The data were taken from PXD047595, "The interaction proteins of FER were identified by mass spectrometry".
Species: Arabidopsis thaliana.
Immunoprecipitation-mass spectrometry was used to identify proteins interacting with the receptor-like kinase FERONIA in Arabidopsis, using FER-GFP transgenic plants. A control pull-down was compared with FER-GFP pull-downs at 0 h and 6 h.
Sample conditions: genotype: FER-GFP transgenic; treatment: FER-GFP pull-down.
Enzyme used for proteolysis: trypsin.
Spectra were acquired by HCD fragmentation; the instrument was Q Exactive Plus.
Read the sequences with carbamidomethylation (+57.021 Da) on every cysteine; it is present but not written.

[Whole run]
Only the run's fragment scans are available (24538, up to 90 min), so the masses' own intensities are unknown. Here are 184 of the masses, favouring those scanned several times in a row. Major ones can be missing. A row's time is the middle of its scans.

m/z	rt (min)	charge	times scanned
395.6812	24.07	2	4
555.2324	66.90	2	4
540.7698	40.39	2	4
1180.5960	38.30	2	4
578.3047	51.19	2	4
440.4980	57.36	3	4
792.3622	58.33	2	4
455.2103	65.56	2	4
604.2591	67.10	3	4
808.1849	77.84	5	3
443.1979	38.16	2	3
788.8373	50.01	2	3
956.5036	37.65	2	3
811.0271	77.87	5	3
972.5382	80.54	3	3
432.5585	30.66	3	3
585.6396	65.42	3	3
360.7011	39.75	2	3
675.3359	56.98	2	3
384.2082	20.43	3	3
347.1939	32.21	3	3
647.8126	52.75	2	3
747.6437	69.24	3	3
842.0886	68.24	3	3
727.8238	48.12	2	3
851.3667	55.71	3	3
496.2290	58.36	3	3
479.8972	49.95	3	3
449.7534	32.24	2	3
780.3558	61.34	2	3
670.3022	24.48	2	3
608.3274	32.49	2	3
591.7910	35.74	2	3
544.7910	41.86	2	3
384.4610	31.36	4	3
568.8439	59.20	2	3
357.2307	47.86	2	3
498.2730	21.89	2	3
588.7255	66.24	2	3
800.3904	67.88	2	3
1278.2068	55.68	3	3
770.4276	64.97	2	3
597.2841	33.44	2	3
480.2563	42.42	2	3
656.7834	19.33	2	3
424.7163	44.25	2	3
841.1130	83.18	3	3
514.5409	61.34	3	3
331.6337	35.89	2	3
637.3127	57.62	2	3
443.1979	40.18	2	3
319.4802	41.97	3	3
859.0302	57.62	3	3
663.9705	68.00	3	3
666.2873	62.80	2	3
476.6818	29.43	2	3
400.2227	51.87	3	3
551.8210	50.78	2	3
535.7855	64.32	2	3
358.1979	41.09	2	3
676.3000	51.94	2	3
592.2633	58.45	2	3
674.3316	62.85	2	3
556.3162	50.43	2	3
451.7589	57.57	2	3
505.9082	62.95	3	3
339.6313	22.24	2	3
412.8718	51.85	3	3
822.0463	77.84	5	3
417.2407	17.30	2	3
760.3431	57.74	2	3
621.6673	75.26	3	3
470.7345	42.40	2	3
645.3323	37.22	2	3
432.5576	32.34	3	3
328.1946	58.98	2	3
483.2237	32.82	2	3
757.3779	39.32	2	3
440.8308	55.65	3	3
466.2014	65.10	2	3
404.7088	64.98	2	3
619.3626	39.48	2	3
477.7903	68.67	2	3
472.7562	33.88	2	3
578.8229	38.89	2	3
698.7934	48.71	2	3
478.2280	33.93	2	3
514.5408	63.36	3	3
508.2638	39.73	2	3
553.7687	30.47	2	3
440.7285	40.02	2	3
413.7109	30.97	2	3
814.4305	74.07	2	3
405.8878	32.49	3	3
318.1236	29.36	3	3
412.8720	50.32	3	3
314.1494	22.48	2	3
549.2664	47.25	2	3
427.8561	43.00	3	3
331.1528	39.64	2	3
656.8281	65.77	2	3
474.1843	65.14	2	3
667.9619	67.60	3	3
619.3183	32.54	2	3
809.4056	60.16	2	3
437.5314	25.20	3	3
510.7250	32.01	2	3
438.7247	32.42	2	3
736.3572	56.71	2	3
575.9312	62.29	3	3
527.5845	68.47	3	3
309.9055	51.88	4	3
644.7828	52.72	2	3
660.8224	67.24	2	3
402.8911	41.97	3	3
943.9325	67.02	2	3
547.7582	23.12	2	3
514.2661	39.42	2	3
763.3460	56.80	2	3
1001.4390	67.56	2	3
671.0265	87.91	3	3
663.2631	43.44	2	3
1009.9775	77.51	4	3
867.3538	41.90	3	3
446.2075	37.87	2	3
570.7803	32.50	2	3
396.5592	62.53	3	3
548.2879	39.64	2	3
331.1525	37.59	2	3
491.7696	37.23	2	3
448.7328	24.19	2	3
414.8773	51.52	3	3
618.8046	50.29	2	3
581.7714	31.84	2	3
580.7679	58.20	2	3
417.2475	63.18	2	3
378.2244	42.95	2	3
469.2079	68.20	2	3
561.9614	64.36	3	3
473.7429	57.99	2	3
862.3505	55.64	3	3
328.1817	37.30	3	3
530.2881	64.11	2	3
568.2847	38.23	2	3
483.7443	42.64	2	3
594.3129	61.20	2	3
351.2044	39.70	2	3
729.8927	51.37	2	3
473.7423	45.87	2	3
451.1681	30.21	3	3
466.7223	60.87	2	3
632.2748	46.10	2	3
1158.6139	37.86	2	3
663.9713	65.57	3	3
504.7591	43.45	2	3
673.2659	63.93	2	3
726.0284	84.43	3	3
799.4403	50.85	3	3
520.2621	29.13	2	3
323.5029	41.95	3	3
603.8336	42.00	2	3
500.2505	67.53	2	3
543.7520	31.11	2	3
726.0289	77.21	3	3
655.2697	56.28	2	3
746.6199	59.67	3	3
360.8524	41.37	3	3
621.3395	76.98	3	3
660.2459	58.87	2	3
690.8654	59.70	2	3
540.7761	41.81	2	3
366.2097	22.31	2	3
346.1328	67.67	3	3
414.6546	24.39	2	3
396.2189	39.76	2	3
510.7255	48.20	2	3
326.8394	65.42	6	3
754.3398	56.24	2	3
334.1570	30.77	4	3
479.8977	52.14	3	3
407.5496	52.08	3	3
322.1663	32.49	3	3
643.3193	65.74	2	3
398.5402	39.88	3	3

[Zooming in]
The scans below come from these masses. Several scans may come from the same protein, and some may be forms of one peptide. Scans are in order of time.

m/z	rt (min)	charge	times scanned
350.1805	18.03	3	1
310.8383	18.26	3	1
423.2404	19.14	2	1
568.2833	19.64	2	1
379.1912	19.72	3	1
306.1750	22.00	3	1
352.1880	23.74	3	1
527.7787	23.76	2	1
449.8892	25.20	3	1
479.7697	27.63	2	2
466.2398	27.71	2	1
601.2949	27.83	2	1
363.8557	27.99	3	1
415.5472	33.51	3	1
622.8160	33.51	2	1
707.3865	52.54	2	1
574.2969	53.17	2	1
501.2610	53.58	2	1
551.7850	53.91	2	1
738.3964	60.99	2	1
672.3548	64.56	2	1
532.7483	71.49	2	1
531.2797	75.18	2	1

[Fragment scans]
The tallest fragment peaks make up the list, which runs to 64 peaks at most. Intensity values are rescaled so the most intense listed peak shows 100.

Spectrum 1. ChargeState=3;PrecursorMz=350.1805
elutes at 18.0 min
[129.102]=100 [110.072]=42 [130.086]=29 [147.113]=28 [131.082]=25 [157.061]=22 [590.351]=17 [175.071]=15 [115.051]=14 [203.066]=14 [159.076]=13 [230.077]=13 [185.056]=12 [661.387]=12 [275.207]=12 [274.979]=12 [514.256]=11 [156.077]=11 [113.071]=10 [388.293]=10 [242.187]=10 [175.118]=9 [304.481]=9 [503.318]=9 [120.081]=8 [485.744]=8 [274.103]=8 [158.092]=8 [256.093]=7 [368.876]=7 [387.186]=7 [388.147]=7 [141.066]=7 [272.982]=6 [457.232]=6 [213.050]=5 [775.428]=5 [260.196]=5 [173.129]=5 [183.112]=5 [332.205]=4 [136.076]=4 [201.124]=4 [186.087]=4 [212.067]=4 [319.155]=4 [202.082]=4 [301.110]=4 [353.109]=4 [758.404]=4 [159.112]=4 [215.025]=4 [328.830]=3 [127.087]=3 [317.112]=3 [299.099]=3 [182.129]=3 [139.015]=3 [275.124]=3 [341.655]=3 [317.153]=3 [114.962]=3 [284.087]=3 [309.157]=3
Leading candidate: ASDNASDLKK
ID confidence: firm
Source protein: ATP synthase gamma chain 1, chloroplastic (ATPC1, Q01908)
Annotated peaks: y1-H2O = 129.102, y1-NH3 = 130.086, a2 = 131.082, b2-H2O = 141.066, y1 = 147.113, b2 = 159.076, b3-H2O = 256.093, b3 = 274.103, y2 = 275.207, int ASDL = 387.186, b4 = 388.147, y3 = 388.293, y4 = 503.318, y5 = 590.351, y6 = 661.387, y7-NH3 = 758.404, y7 = 775.428

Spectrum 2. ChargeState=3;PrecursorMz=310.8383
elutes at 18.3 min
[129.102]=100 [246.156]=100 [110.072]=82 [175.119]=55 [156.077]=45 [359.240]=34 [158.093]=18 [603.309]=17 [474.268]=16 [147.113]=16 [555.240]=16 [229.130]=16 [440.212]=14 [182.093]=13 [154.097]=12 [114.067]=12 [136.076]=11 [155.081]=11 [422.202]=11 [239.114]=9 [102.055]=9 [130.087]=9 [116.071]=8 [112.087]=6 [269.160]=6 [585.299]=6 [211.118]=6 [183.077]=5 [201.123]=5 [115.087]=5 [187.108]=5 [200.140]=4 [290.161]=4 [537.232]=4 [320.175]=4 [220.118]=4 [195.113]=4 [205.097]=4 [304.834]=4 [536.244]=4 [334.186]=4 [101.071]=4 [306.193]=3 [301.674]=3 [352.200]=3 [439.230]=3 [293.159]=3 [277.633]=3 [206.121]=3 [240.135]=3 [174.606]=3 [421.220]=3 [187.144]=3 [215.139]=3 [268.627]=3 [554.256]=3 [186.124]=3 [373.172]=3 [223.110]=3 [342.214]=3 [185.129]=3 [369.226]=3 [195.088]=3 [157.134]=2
Leading candidate: QAKEDLAR
ID confidence: firm
Source protein: Keratin, type II cytoskeletal 1 (KRT1, P04264, Homo sapiens) (or a close relative), a common contaminant
Annotated peaks: a1 = 101.071, imm(E) = 102.055, imm(R-NH3) = 112.087, int LA-CO = 157.134, y1-NH3 = 158.093, y1 = 175.119, b2-H2O = 182.093, b2-NH3 = 183.077, int LA = 185.129, int AK = 200.140, b4-H2O++ = 220.118, y2-NH3 = 229.130, y2 = 246.156, b5-H2O++ = 277.633, prec-H2O+++ = 304.834, y3-NH3 = 342.214, y3 = 359.240, int KED = 373.172, b4-H2O = 439.230, b4-NH3 = 440.212, y4 = 474.268, b5-H2O = 554.256, b5-NH3 = 555.240, y5-H2O = 585.299, y5 = 603.309

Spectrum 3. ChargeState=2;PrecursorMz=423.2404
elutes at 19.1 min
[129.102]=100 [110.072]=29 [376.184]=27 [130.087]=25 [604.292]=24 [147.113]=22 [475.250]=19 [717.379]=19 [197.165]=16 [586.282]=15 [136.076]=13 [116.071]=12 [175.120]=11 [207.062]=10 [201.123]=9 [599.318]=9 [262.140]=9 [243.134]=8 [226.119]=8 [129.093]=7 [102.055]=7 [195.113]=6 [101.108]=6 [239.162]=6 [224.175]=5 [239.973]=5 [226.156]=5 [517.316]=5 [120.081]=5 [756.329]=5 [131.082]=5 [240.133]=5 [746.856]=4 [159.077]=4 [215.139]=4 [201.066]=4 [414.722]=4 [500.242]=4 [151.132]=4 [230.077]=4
Leading candidate: KIEVGGDK
ID confidence: firm
Source protein: Xylulose 5-phosphate/phosphate translocator, chloroplastic (XPT, Q9LF61)
Annotated peaks: a1 = 101.108, imm(E) = 102.055, y1-H2O = 129.102, y1-NH3 = 130.087, y1 = 147.113, b2-H2O = 224.175, int GGD = 230.077, y2 = 262.140, y4 = 376.184, prec-NH3++ = 414.722, y5 = 475.250, y6-H2O = 586.282, y6 = 604.292, y7 = 717.379

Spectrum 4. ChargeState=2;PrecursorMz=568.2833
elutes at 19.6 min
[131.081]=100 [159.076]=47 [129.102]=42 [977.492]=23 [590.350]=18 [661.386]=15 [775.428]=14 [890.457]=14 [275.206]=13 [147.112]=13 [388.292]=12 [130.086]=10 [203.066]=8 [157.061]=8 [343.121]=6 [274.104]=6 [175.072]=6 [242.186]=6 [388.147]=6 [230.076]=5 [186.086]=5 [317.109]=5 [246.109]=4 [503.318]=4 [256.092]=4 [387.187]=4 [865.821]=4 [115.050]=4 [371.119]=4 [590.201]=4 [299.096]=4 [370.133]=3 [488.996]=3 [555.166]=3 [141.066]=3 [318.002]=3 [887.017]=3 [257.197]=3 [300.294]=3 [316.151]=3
Against scan 1, the neutral mass is about 87.03 Da heavier. The peaks in common include scan 1's y1, y2, y3, y4, y5, y6 and y7. Shifted by that mass: that scan's b2 to 246.109 (b3 here).
Leading candidate: SASDNASDLKK
ID confidence: firm
Source protein: ATP synthase gamma chain 1, chloroplastic (ATPC1, Q01908)
Annotated peaks: y1-H2O = 129.102, y1-NH3 = 130.086, a2 = 131.081, b2-H2O = 141.066, y1 = 147.112, b2 = 159.076, int SD-CO = 175.072, int NA = 186.086, int SD = 203.066, int DN = 230.076, int LK = 242.186, b3 = 246.109, int ASD-H2O = 256.092, y2-H2O = 257.197, int ASD = 274.104, y2 = 275.206, int SDN-H2O = 299.096, int SDL = 316.151, int SDN = 317.109, b4-H2O = 343.121, int ASDL = 387.187, int ASDN = 388.147, y3 = 388.292, y4 = 503.318, y5 = 590.350, y6 = 661.386, y7 = 775.428, y8 = 890.457, y9 = 977.492

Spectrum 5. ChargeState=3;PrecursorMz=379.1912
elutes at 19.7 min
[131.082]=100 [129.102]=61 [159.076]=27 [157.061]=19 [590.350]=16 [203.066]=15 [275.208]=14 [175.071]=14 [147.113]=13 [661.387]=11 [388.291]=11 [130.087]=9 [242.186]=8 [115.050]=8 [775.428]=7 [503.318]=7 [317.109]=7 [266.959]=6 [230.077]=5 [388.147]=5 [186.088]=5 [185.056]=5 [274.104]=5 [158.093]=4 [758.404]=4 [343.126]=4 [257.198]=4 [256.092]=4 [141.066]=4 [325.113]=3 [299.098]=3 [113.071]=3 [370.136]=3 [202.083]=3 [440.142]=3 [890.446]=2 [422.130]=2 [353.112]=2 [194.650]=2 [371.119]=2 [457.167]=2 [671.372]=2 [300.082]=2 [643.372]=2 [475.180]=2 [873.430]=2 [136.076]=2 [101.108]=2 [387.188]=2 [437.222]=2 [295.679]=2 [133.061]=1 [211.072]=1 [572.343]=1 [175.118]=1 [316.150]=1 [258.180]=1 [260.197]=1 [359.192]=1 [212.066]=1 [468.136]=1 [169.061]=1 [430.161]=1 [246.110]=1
The same neutral mass as scan 4, in a different charge state and at about the same time. Recurring here: that scan's b3, y1, y2, y3, y4, y5, y6 and y7.
Leading candidate: SASDNASDLKK
ID confidence: firm
Source protein: ATP synthase gamma chain 1, chloroplastic (ATPC1, Q01908)
Annotated peaks: imm(K) = 101.108, y1-H2O = 129.102, y1-NH3 = 130.087, a2 = 131.082, b2-H2O = 141.066, y1 = 147.113, int NA-CO = 158.093, b2 = 159.076, int SD-CO = 175.071, int SD-H2O = 185.056, int NA = 186.088, y3++ = 194.650, int DN-CO = 202.083, int SD = 203.066, int DN = 230.077, int LK = 242.186, b3 = 246.110, int ASD-H2O = 256.092, y2-H2O = 257.198, y2-NH3 = 258.180, int ASD = 274.104, y2 = 275.208, y5++ = 295.679, int SDN-H2O = 299.098, int SDL = 316.150, int SDN = 317.109, b4-H2O = 343.126, int ASDL = 387.188, int ASDN = 388.147, y3 = 388.291, y8-NH3++ = 437.222, b5-H2O = 457.167, b5 = 475.180, y4 = 503.318, y5-H2O = 572.343, y5 = 590.350, y6-H2O = 643.372, y6 = 661.387, y7-NH3 = 758.404, y7 = 775.428, y8-NH3 = 873.430

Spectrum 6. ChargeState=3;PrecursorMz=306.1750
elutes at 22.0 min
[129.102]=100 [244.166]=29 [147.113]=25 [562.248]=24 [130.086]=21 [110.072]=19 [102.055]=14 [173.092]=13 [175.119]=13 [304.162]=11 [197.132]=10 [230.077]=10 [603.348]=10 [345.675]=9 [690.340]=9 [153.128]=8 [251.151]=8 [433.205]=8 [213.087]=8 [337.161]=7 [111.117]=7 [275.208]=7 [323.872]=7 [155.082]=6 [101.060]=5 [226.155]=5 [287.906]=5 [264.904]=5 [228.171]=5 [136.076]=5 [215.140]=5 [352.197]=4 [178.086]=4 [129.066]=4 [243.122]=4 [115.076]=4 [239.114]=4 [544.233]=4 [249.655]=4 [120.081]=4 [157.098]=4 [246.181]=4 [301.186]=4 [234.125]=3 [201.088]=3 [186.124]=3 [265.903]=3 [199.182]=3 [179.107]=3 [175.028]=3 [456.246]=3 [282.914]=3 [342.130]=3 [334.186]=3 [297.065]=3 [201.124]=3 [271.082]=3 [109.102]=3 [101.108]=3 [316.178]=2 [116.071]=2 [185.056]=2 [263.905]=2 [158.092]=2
Leading candidate: LIKEEER
ID confidence: firm
Source protein: ABC transporter C family member 14 (ABCC14, Q9LZJ5) (or a close relative)
Annotated peaks: imm(K) = 101.108, imm(E) = 102.055, y1-NH3 = 158.092, y1 = 175.119, a2 = 199.182, y2 = 304.162, y5-NH3++ = 337.161, y5++ = 345.675, y3 = 433.205, y4-H2O = 544.233, y4 = 562.248, y5 = 690.340

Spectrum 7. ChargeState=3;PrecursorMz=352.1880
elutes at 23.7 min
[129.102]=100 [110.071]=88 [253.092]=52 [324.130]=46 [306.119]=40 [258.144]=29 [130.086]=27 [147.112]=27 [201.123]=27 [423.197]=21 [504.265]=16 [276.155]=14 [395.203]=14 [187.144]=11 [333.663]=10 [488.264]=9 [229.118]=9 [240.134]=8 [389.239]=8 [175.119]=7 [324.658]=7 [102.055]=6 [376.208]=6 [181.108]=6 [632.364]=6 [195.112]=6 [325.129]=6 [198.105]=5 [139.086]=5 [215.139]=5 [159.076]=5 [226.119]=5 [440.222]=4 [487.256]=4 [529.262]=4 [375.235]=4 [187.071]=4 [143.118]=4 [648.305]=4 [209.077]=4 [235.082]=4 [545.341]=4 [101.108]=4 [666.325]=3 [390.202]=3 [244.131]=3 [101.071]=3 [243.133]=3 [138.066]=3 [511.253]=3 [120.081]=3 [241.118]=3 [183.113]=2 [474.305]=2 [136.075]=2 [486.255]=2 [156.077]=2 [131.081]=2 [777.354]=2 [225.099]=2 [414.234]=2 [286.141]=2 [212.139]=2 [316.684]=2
Leading candidate: HDAVKDIEK
ID confidence: firm
Source protein: Syntaxin-121 (SYP121, Q9ZSD4) (or a close relative)
Annotated peaks: imm(K) = 101.108, imm(E) = 102.055, imm(H) = 110.071, y1-H2O = 129.102, y1-NH3 = 130.086, y1 = 147.112, int DA-CO = 159.076, int DA = 187.071, int DI-CO = 201.123, int IE-CO = 215.139, a2 = 225.099, int DI = 229.118, b2-H2O = 235.082, int IE = 243.133, int KD = 244.131, b2 = 253.092, y2-H2O = 258.144, y2 = 276.155, int DAV = 286.141, b3-H2O = 306.119, y5++ = 316.684, b3 = 324.130, b6-H2O++ = 324.658, b6++ = 333.663, y3 = 389.239, b7++ = 390.202, a4 = 395.203, int DAVK = 414.234, b4 = 423.197, y4-H2O = 486.255, y4 = 504.265, y5 = 632.364, b6-H2O = 648.305, b6 = 666.325

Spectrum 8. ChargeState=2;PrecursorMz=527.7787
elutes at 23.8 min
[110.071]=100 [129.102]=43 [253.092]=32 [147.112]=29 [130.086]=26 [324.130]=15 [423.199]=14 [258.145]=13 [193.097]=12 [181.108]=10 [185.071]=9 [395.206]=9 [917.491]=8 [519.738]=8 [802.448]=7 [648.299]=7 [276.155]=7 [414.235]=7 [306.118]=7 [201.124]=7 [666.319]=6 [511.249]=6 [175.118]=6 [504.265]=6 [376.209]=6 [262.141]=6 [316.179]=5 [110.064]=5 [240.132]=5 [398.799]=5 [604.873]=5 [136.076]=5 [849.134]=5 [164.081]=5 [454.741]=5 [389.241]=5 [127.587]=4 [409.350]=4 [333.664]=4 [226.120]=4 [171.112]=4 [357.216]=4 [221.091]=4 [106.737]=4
Same neutral mass as scan 7, in a different charge state and at about the same time. The peaks in common include that scan's b3, b4, b6, b6++, y1, y2, y3 and y4.
Leading candidate: HDAVKDIEK
ID confidence: firm
Source protein: Syntaxin-121 (SYP121, Q9ZSD4) (or a close relative)
Annotated peaks: imm(H) = 110.071, y1-H2O = 129.102, y1-NH3 = 130.086, y1 = 147.112, int AV = 171.112, b2 = 253.092, y2-H2O = 258.145, y2 = 276.155, b3-H2O = 306.118, b3 = 324.130, b6++ = 333.664, y6-H2O++ = 357.216, y3 = 389.241, a4 = 395.206, int DAVK = 414.235, b4 = 423.199, y4 = 504.265, b6 = 666.319, y8 = 917.491

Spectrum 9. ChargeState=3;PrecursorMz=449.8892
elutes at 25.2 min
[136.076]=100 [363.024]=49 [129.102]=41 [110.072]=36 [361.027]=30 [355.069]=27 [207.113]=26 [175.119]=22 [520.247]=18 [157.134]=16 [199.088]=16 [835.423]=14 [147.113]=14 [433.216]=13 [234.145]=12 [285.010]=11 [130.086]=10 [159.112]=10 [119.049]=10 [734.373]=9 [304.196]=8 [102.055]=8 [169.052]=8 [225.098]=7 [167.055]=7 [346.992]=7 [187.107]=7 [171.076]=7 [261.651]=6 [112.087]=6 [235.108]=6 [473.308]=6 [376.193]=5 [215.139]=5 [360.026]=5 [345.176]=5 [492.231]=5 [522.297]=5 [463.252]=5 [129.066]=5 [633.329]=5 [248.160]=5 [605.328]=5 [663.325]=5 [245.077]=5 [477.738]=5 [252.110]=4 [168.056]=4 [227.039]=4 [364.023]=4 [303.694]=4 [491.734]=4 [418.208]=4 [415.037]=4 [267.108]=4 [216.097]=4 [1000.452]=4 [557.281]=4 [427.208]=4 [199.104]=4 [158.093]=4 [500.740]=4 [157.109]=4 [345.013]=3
Leading candidate: YAIEEHNKESK
ID confidence: firm
Source protein: Cysteine proteinase inhibitor 4 (CYS4, Q84WT8)
Annotated peaks: imm(E) = 102.055, imm(H) = 110.072, y1-H2O = 129.102, y1-NH3 = 130.086, imm(Y) = 136.076, y1 = 147.113, a2 = 207.113, y2 = 234.145, b2 = 235.108, y3-H2O = 345.176, y7-H2O++ = 427.208, y8-H2O++ = 491.734, y8-NH3++ = 492.231, y8++ = 500.740, y9++ = 557.281, y5 = 605.328

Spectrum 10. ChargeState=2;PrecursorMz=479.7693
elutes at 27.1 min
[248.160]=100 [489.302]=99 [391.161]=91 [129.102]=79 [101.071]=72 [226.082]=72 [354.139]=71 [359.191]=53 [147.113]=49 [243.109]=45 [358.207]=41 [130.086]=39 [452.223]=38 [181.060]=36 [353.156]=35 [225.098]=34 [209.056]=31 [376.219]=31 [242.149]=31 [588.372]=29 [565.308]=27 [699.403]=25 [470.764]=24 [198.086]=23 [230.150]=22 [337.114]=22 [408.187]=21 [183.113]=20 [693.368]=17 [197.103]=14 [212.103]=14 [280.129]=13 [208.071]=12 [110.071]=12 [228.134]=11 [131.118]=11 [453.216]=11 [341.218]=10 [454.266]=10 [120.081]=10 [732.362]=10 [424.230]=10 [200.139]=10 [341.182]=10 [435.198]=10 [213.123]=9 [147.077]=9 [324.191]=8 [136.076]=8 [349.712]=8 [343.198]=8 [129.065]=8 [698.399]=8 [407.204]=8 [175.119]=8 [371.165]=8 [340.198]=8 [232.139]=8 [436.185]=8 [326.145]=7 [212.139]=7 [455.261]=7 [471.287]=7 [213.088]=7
Leading candidate: QNQVLQTK
ID confidence: firm
Source protein: Keratin, type II cytoskeletal 1 (KRT1, P04264, Homo sapiens) (or a close relative), a common contaminant
Annotated peaks: a1 = 101.071, y1-H2O = 129.102, y1-NH3 = 130.086, y1 = 147.113, int QV-CO = 200.139, b2-H2O = 225.098, b2-NH3 = 226.082, int QV = 228.134, y2-H2O = 230.150, int LQ = 242.149, b2 = 243.109, y2 = 248.160, int QVL = 341.218, int LQT = 343.198, y6-H2O++ = 349.712, b3-H2O = 353.156, b3-NH3 = 354.139, y3-H2O = 358.207, y3-NH3 = 359.191, b3 = 371.165, y3 = 376.219, b4-H2O = 452.223, int NQVL = 455.261, prec-H2O++ = 470.764, y4 = 489.302, b5-H2O = 565.308, y5 = 588.372, b6-H2O = 693.368, y6-NH3 = 699.403

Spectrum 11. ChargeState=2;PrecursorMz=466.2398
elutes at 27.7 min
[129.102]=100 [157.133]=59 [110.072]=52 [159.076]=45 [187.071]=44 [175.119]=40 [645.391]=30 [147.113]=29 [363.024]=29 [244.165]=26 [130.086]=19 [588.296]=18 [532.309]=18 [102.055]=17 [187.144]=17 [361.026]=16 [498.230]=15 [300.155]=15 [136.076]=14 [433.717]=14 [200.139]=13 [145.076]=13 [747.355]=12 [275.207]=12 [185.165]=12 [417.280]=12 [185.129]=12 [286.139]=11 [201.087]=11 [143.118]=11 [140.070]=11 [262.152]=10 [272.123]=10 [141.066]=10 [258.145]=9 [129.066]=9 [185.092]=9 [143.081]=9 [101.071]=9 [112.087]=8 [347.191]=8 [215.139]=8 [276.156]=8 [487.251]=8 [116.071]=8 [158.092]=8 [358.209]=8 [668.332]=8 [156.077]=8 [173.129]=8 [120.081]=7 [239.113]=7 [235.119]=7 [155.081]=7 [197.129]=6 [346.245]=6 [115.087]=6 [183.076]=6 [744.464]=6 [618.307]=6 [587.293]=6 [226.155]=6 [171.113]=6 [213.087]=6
Leading candidate: AIEAAEAEK
ID confidence: firm
Source protein: Alanine aminotransferase 2, mitochondrial (ALAAT2, Q9LDV4)
Annotated peaks: imm(E) = 102.055, y1-H2O = 129.102, y1-NH3 = 130.086, y1 = 147.113, a2 = 157.133, b2 = 185.129, y2-H2O = 258.145, y2 = 276.156, y3 = 347.191, y6 = 618.307, y7 = 747.355

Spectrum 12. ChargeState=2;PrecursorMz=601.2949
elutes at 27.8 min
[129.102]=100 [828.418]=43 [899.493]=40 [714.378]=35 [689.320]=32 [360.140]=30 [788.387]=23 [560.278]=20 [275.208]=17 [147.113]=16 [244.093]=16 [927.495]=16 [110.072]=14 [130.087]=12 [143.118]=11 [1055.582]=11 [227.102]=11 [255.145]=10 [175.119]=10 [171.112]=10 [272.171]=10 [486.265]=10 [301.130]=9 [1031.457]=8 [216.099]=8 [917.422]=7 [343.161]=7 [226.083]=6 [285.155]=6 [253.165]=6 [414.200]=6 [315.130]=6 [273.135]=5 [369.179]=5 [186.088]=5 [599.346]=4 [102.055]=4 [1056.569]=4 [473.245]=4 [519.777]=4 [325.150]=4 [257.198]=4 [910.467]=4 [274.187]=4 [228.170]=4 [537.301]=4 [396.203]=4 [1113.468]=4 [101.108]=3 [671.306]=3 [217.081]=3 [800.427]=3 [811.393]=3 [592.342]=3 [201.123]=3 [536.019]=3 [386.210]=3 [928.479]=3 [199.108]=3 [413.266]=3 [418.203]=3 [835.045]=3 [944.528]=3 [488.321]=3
Leading candidate: VANEVESSNPR
ID confidence: firm
Source protein: Callose synthase 3 (CALS3, Q9LXT9)
Annotated peaks: imm(E) = 102.055, a2 = 143.118, b2 = 171.112, y1 = 175.119, y2-NH3 = 255.145, y2 = 272.171, b3 = 285.155, int ANE = 315.130, int NEV-H2O = 325.150, int NEV = 343.161, y3 = 386.210, b4 = 414.200, y4 = 473.245, y5 = 560.278, y6-H2O = 671.306, y6 = 689.320, y7 = 788.387, y8 = 917.422
Probably mixed in: LRSEIDNVKK (2+, m/z 601.35): y1 = 147.113, y2 = 275.208, b4 = 486.265, y4 = 488.321, b5 = 599.346, b6 = 714.378, b7 = 828.418, b9 = 1055.582

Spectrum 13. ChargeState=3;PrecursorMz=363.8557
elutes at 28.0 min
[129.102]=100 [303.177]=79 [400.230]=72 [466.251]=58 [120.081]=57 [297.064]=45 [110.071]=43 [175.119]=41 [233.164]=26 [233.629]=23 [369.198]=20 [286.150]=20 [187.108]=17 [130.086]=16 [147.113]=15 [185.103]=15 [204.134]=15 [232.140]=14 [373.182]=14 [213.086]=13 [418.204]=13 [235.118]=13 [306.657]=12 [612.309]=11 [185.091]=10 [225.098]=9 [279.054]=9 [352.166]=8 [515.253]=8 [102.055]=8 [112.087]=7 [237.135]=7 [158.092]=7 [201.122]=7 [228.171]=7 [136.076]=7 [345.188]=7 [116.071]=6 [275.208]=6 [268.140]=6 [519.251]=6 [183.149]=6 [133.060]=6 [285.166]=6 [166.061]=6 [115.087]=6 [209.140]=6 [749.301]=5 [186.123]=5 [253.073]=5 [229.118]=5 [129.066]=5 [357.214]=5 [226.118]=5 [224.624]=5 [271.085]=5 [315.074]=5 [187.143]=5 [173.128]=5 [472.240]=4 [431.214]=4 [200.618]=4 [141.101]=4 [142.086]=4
Leading candidate: VKLDDTDQR
ID confidence: firm
Source protein: Proline--tRNA ligase, chloroplastic/mitochondrial (OVA6, Q9FYR6)
Annotated peaks: imm(R-NH3) = 112.087, y1-NH3 = 158.092, y1 = 175.119, b2 = 228.171, y2-H2O = 285.166, y2-NH3 = 286.150, y2 = 303.177, y3 = 418.204, y4 = 519.251, y6 = 749.301

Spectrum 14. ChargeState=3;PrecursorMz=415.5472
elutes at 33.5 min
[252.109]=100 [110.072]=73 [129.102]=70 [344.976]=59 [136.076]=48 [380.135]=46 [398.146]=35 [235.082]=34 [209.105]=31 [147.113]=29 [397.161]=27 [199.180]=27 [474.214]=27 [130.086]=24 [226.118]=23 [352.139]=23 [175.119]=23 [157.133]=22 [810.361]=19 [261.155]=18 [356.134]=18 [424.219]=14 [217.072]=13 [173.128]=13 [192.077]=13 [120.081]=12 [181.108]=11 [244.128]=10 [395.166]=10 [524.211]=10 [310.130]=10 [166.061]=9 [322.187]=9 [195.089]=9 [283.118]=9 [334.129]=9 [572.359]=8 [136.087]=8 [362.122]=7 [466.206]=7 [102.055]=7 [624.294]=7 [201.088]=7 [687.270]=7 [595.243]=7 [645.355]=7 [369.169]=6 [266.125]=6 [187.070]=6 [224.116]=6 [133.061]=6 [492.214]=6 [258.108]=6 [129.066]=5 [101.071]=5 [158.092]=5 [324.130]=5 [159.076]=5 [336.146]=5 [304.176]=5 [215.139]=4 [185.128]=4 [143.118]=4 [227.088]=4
Leading candidate: LIAHGEAEYNK
ID confidence: firm
Source protein: NADH dehydrogenase [ubiquinone] 1 beta subcomplex subunit 9 (CIB22, Q945M1)
Annotated peaks: imm(E) = 102.055, imm(H) = 110.072, y1-H2O = 129.102, y1-NH3 = 130.086, imm(Y) = 136.076, y1 = 147.113, a2 = 199.180, y2-NH3 = 244.128, int GEA = 258.108, y2 = 261.155, int AHG = 266.125, int IAH = 322.187, int HGE = 324.130, int AHGE = 395.166, y3 = 424.219, y8++ = 474.214, y5 = 624.294, y7 = 810.361

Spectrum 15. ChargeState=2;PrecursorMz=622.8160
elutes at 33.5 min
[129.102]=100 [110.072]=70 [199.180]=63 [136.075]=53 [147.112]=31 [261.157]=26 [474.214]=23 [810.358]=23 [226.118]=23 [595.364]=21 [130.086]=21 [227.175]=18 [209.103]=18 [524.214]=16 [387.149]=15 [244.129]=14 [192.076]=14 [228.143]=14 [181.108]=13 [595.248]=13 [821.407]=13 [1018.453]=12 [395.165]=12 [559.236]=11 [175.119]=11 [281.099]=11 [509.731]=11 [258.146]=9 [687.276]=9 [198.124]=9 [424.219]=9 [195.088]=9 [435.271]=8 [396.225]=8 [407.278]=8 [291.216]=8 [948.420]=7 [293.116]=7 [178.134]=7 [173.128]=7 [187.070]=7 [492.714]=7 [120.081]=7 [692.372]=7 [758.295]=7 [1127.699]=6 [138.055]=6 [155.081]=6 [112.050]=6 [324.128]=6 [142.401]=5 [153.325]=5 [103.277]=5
The same neutral mass as scan 14, at another charge and at about the same time. The peaks in common include that scan's y1, y2, y3, y7 and y8++.
Leading candidate: LIAHGEAEYNK
ID confidence: firm
Source protein: NADH dehydrogenase [ubiquinone] 1 beta subcomplex subunit 9 (CIB22, Q945M1)
Annotated peaks: imm(H) = 110.072, y1-H2O = 129.102, y1-NH3 = 130.086, imm(Y) = 136.075, y1 = 147.112, int AH-CO = 181.108, int GE = 187.070, int HG = 195.088, a2 = 199.180, int AH = 209.103, b2 = 227.175, y2-NH3 = 244.129, y2 = 261.157, int HGE = 324.128, int GEAE = 387.149, int AHGE = 395.165, a4 = 407.278, y3 = 424.219, b4 = 435.271, y8++ = 474.214, y9++ = 509.731, b7 = 692.372, y7 = 810.358, b8 = 821.407, y9 = 1018.453

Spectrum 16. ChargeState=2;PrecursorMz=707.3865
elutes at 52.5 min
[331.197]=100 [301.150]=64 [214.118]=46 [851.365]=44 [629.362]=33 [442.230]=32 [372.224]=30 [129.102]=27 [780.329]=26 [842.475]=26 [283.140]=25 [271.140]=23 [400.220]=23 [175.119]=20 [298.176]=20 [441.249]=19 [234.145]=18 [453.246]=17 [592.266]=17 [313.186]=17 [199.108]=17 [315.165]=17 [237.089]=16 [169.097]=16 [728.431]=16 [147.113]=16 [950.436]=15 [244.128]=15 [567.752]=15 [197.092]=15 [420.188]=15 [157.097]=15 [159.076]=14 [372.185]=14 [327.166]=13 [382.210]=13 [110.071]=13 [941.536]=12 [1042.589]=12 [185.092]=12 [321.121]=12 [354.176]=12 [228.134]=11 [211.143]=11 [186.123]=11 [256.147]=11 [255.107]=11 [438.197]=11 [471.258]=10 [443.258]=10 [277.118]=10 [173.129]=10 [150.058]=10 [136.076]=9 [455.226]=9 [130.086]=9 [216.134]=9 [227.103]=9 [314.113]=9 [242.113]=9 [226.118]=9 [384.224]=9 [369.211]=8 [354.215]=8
Leading candidate: VNGTTVNVGIQPSK
ID confidence: firm
Source protein: Large ribosomal subunit protein uL24z (RPL26A, P51414)
Annotated peaks: y1-H2O = 129.102, y1-NH3 = 130.086, y1 = 147.113, a2 = 186.123, b2-NH3 = 197.092, b2 = 214.118, y2-H2O = 216.134, y2 = 234.145, b3 = 271.140, y3-H2O = 313.186, int TVN = 315.165, y3 = 331.197, b4-H2O = 354.176, b4 = 372.185, int NVGI = 384.224, y4-H2O = 441.249, y4-NH3 = 442.230, b5-H2O = 455.226, y6 = 629.362, y7 = 728.431, y8 = 842.475, y9 = 941.536, y10 = 1042.589

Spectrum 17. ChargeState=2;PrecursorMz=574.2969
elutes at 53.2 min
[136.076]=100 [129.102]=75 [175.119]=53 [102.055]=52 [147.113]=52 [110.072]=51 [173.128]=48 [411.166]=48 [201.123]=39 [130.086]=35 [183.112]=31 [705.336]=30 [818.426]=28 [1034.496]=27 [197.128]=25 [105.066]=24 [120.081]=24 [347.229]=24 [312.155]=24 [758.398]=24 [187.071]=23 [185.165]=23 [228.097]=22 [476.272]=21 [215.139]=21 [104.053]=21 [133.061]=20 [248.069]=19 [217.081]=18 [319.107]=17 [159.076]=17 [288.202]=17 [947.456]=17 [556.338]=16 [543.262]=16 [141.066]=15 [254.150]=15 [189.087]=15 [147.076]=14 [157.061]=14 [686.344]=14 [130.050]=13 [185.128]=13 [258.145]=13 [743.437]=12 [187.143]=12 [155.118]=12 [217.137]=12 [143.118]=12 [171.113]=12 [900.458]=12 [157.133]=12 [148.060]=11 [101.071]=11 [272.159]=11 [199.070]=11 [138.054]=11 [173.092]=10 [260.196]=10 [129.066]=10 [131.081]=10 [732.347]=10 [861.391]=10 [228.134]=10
Leading candidate: LSELNDESIK
ID confidence: firm
Source protein: ABC transporter C family member 14 (ABCC14, Q9LZJ5)
Annotated peaks: imm(E) = 102.055, y1-H2O = 129.102, y1-NH3 = 130.086, y1 = 147.113, a2 = 173.128, b2-H2O = 183.112, b2 = 201.123, y2 = 260.196, b3-H2O = 312.155, y3 = 347.229, y4 = 476.272, y6 = 705.336, y7 = 818.426, y8 = 947.456, y9 = 1034.496

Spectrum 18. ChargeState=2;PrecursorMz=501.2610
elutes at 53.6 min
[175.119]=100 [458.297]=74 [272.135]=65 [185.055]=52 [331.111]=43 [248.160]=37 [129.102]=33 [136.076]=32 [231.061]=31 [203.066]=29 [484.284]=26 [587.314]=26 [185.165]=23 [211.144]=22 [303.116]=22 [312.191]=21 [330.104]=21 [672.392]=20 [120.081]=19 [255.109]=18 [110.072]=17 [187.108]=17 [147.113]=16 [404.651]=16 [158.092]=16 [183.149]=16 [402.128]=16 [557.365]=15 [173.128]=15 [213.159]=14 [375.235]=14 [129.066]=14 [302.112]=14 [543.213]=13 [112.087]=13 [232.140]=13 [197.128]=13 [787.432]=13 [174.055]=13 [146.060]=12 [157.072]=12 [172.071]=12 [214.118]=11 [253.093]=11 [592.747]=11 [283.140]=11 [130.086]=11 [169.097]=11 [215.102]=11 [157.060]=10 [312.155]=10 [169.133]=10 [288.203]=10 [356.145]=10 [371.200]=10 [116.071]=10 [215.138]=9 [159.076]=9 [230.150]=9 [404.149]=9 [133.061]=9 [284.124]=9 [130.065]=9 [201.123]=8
Leading candidate: DDVDVPLTK
ID confidence: firm
Source protein: ATP synthase gamma chain 1, chloroplastic (ATPC1, Q01908)
Annotated peaks: y1-H2O = 129.102, y1-NH3 = 130.086, y1 = 147.113, a2 = 203.066, y2-H2O = 230.150, b2 = 231.061, y2 = 248.160, y4 = 458.297, y5 = 557.365, y6 = 672.392

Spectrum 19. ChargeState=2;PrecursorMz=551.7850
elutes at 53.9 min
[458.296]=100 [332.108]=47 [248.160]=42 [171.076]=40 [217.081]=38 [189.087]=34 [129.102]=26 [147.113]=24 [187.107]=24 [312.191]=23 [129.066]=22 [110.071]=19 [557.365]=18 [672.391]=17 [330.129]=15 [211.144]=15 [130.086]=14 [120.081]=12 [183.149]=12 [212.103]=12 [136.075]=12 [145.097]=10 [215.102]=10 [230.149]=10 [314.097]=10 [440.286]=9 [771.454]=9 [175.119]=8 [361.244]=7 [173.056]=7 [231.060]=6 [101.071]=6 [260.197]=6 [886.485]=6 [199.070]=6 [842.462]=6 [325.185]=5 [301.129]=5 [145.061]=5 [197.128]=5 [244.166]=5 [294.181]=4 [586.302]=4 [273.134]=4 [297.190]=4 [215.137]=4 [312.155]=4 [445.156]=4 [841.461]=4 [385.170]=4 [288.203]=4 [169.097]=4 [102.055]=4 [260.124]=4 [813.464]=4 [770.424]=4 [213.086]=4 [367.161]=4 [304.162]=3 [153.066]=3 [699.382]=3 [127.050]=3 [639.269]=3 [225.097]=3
Relative to scan 18, this peptide measures about 101.05 Da heavier. Shared peaks include that scan's y1, y2, y4, y5 and y6. Moved by the same mass: that scan's b2 to 332.108 (b3 here).
Leading candidate: TDDVDVPLTK
ID confidence: firm
Source protein: ATP synthase gamma chain 1, chloroplastic (ATPC1, Q01908)
Annotated peaks: y1-H2O = 129.102, y1-NH3 = 130.086, y1 = 147.113, int PL-CO = 183.149, int DV-CO = 187.107, a2 = 189.087, int VP = 197.128, b2-H2O = 199.070, int PL = 211.144, int DV = 215.102, int LT = 215.137, b2 = 217.081, y2-H2O = 230.149, int DD = 231.060, y2 = 248.160, int PLT-H2O = 294.181, int DVP = 312.155, int PLT = 312.191, b3-H2O = 314.097, int DDV = 330.129, b3 = 332.108, y3 = 361.244, y4-H2O = 440.286, int DDVD = 445.156, y4 = 458.296, y5 = 557.365, y6 = 672.391, y7 = 771.454, y8 = 886.485

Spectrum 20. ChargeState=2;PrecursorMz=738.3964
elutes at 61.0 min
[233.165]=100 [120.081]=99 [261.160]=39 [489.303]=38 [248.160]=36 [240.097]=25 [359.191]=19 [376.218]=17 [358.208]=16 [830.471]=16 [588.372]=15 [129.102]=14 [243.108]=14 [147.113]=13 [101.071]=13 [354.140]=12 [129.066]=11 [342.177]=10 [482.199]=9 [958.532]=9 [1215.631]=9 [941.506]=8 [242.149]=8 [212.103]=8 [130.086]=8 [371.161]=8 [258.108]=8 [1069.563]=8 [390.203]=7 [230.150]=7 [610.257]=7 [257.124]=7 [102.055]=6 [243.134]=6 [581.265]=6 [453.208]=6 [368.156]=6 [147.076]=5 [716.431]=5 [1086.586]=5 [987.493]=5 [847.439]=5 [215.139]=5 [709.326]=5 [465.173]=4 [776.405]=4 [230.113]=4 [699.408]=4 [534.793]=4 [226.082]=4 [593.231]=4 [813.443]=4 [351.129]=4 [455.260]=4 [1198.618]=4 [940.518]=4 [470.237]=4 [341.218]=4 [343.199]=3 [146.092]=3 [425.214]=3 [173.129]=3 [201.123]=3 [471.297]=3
Against scan 10, this peptide measures about 517.25 Da heavier. The peaks in common include scan 10's y1, y2, y3, y4 and y5.
Leading candidate: FLEQQNQVLQTK
ID confidence: firm
Source protein: Keratin, type II cytoskeletal 1 (KRT1, P04264, Homo sapiens) (or a close relative), a common contaminant
Annotated peaks: imm(Q) = 101.071, imm(E) = 102.055, imm(F) = 120.081, y1-H2O = 129.102, y1-NH3 = 130.086, y1 = 147.113, int QT-H2O = 212.103, int LE-CO = 215.139, int QT = 230.113, y2-H2O = 230.150, a2 = 233.165, int EQ-H2O = 240.097, int LQ = 242.149, int QN = 243.108, int LE = 243.134, y2 = 248.160, int QQ = 257.124, int EQ = 258.108, b2 = 261.160, int QVL = 341.218, int NQV = 342.177, int LQT = 343.199, y3-H2O = 358.208, y3-NH3 = 359.191, y3 = 376.218, b3 = 390.203, int NQVL = 455.260, int QNQV = 470.237, y4-H2O = 471.297, y4 = 489.303, y9-H2O++ = 534.793, y5 = 588.372, y6-NH3 = 699.408, y6 = 716.431, y7-NH3 = 813.443, y7 = 830.471, y8-H2O = 940.518, y8-NH3 = 941.506, y8 = 958.532, b8 = 987.493, y9-NH3 = 1069.563, y9 = 1086.586, y10 = 1215.631

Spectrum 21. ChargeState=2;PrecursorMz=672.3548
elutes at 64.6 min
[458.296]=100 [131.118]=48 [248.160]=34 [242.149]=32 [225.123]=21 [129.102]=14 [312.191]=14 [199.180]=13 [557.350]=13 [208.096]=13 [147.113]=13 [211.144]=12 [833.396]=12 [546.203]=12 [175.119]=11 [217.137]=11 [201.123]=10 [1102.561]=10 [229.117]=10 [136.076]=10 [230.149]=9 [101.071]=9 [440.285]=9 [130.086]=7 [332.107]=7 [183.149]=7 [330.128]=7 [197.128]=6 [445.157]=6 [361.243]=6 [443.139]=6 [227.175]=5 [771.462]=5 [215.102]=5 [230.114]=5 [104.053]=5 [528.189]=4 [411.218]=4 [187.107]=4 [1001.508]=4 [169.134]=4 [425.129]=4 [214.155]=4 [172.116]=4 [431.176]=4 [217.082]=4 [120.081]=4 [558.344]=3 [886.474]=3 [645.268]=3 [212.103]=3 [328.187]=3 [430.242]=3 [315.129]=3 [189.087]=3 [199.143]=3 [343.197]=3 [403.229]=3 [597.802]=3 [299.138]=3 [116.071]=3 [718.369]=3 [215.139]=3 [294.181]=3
Relative to scan 19, this peptide measures about 241.14 Da heavier. Shared peaks include that scan's y1, y2, y3, y4 and y7.
Leading candidate: LQTDDVDVPLTK
ID confidence: firm
Source protein: ATP synthase gamma chain 1, chloroplastic (ATPC1, Q01908)
Annotated peaks: imm(Q) = 101.071, y1-H2O = 129.102, y1-NH3 = 130.086, y1 = 147.113, int VP-CO = 169.134, int PL-CO = 183.149, int DV-CO = 187.107, int TD-CO = 189.087, int VP = 197.128, int PL = 211.144, int QT-H2O = 212.103, a2 = 214.155, int DV = 215.102, int LT = 215.139, int TD = 217.082, b2-NH3 = 225.123, int QT = 230.114, y2-H2O = 230.149, b2 = 242.149, y2 = 248.160, int PLT-H2O = 294.181, int PLT = 312.191, y6-NH3++ = 328.187, int DDV = 330.128, int TDD = 332.107, b3 = 343.197, y3 = 361.243, int TDDV = 431.176, y4-H2O = 440.285, int DDVD = 445.157, y4 = 458.296, y7 = 771.462, y9 = 1001.508, y10 = 1102.561

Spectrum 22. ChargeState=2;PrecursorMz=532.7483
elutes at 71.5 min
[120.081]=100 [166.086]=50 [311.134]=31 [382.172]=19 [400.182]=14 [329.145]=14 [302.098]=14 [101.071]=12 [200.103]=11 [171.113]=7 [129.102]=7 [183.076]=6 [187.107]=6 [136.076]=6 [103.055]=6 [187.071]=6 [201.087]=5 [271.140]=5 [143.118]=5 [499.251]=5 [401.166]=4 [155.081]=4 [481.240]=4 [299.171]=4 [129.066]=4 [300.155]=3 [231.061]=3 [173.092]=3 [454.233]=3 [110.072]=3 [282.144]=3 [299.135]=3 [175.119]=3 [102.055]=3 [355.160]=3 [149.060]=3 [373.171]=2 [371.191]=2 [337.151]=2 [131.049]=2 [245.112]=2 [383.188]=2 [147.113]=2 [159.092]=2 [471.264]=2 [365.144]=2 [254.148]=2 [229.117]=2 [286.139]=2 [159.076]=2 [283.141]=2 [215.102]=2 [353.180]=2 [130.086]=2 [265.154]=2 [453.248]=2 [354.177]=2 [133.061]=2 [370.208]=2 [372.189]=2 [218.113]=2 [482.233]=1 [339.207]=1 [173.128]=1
Leading candidate: EAQAVADDVF
ID confidence: firm
Source protein: ATP synthase gamma chain 1, chloroplastic (ATPC1, Q01908)
Annotated peaks: imm(Q) = 101.071, a1 = 102.055, imm(F) = 120.081, int AV-CO = 143.118, int AD-CO = 159.076, y1 = 166.086, int AV = 171.113, a2 = 173.092, b2-H2O = 183.076, int AD = 187.071, int DV-CO = 187.107, int AQ = 200.103, b2 = 201.087, int DV = 215.102, int DD = 231.061, y2 = 265.154, int AQA = 271.140, int VAD = 286.139, int QAV = 299.171, int ADD = 302.098, b3-H2O = 311.134, b3 = 329.145, int AQAV = 370.208, a4 = 372.189, b4-H2O = 382.172, b4 = 400.182, int VADD = 401.166, b5-H2O = 481.240, b5 = 499.251

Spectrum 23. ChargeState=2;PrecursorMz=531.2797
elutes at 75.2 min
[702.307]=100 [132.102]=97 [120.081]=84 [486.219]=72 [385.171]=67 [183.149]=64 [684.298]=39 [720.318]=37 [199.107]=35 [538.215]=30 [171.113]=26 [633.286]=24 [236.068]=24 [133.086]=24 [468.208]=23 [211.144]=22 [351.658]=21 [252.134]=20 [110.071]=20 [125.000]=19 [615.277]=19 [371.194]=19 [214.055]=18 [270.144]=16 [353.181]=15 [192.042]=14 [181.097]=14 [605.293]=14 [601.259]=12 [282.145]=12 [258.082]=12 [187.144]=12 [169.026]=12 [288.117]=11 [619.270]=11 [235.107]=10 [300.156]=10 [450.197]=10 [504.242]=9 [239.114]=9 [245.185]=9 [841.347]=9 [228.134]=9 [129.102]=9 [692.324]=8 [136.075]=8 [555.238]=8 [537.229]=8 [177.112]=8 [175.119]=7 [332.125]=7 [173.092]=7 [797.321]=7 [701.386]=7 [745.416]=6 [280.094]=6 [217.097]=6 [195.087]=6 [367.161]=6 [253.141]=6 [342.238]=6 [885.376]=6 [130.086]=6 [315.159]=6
Leading candidate: TPTADFSPIL
ID confidence: firm
Source protein: ATP synthase gamma chain 1, chloroplastic (ATPC1, Q01908)
Annotated peaks: imm(F) = 120.081, y1 = 132.102, a2 = 171.113, int TA = 173.092, b2-H2O = 181.097, int PI-CO = 183.149, b2 = 199.107, int PI = 211.144, int FS-H2O = 217.097, int FS = 235.107, y2 = 245.185, int PTA-H2O = 252.134, int PTA = 270.144, b3-H2O = 282.145, int TAD = 288.117, b3 = 300.156, y3 = 342.238, b4-H2O = 353.181, b4 = 371.194, int PTAD = 385.171, b5-H2O = 468.208, b5 = 486.219, a6 = 605.293, b6-H2O = 615.277, int PTADFS = 619.270, b6 = 633.286, a7 = 692.324, b7-H2O = 702.307, b7 = 720.318

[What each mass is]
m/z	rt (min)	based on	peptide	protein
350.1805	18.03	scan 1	ASDNASDLKK	ATPC1
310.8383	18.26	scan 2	QAKEDLAR	KRT1 of Homo sapiens (or a close relative), a contaminant
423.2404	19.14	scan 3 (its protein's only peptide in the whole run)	KIEVGGDK	XPT (rests on one peptide)
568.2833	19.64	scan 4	SASDNASDLKK	ATPC1
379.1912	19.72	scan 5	SASDNASDLKK	ATPC1
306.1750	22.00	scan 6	LIKEEER	ABCC14 (or a close relative)
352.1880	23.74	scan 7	HDAVKDIEK	SYP121 (or a close relative)
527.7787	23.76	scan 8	HDAVKDIEK	SYP121 (or a close relative)
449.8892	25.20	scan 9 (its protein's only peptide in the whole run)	YAIEEHNKESK	CYS4 (rests on one peptide)
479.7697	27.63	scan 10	QNQVLQTK	KRT1 of Homo sapiens (or a close relative), a contaminant
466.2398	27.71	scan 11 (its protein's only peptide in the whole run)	AIEAAEAEK	ALAAT2 (rests on one peptide)
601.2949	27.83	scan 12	VANEVESSNPR	CALS3
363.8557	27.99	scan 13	VKLDDTDQR	OVA6
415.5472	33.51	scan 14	LIAHGEAEYNK	CIB22
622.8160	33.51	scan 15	LIAHGEAEYNK	CIB22
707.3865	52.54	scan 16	VNGTTVNVGIQPSK	RPL26A
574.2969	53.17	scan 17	LSELNDESIK	ABCC14
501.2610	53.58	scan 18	DDVDVPLTK	ATPC1
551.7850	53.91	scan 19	TDDVDVPLTK	ATPC1
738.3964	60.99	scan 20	FLEQQNQVLQTK	KRT1 of Homo sapiens (or a close relative), a contaminant
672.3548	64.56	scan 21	LQTDDVDVPLTK	ATPC1
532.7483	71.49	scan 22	EAQAVADDVF	ATPC1
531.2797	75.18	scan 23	TPTADFSPIL	ATPC1

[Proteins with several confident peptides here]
- Scans 1, 4, 5, 18, 19, 21, 22 and 23: 7 peptides of ATP synthase gamma chain 1, chloroplastic (ATPC1, Q01908). These scans cover residues 109-120, 199-208, 282-291 and 334-344 of its 373 residues.
- Scans 2, 10 and 20: 3 peptides of Keratin, type II cytoskeletal 1 (KRT1, P04264, Homo sapiens), a common contaminant. These scans cover residues 200-211 and 453-460 of its 644 residues.
- Scans 6 and 17: 2 peptides of ABC transporter C family member 14 (ABCC14, Q9LZJ5). These scans cover residues 928-937 and 951-957 of its 1539 residues. 1 of the peptides could also come from a close relative.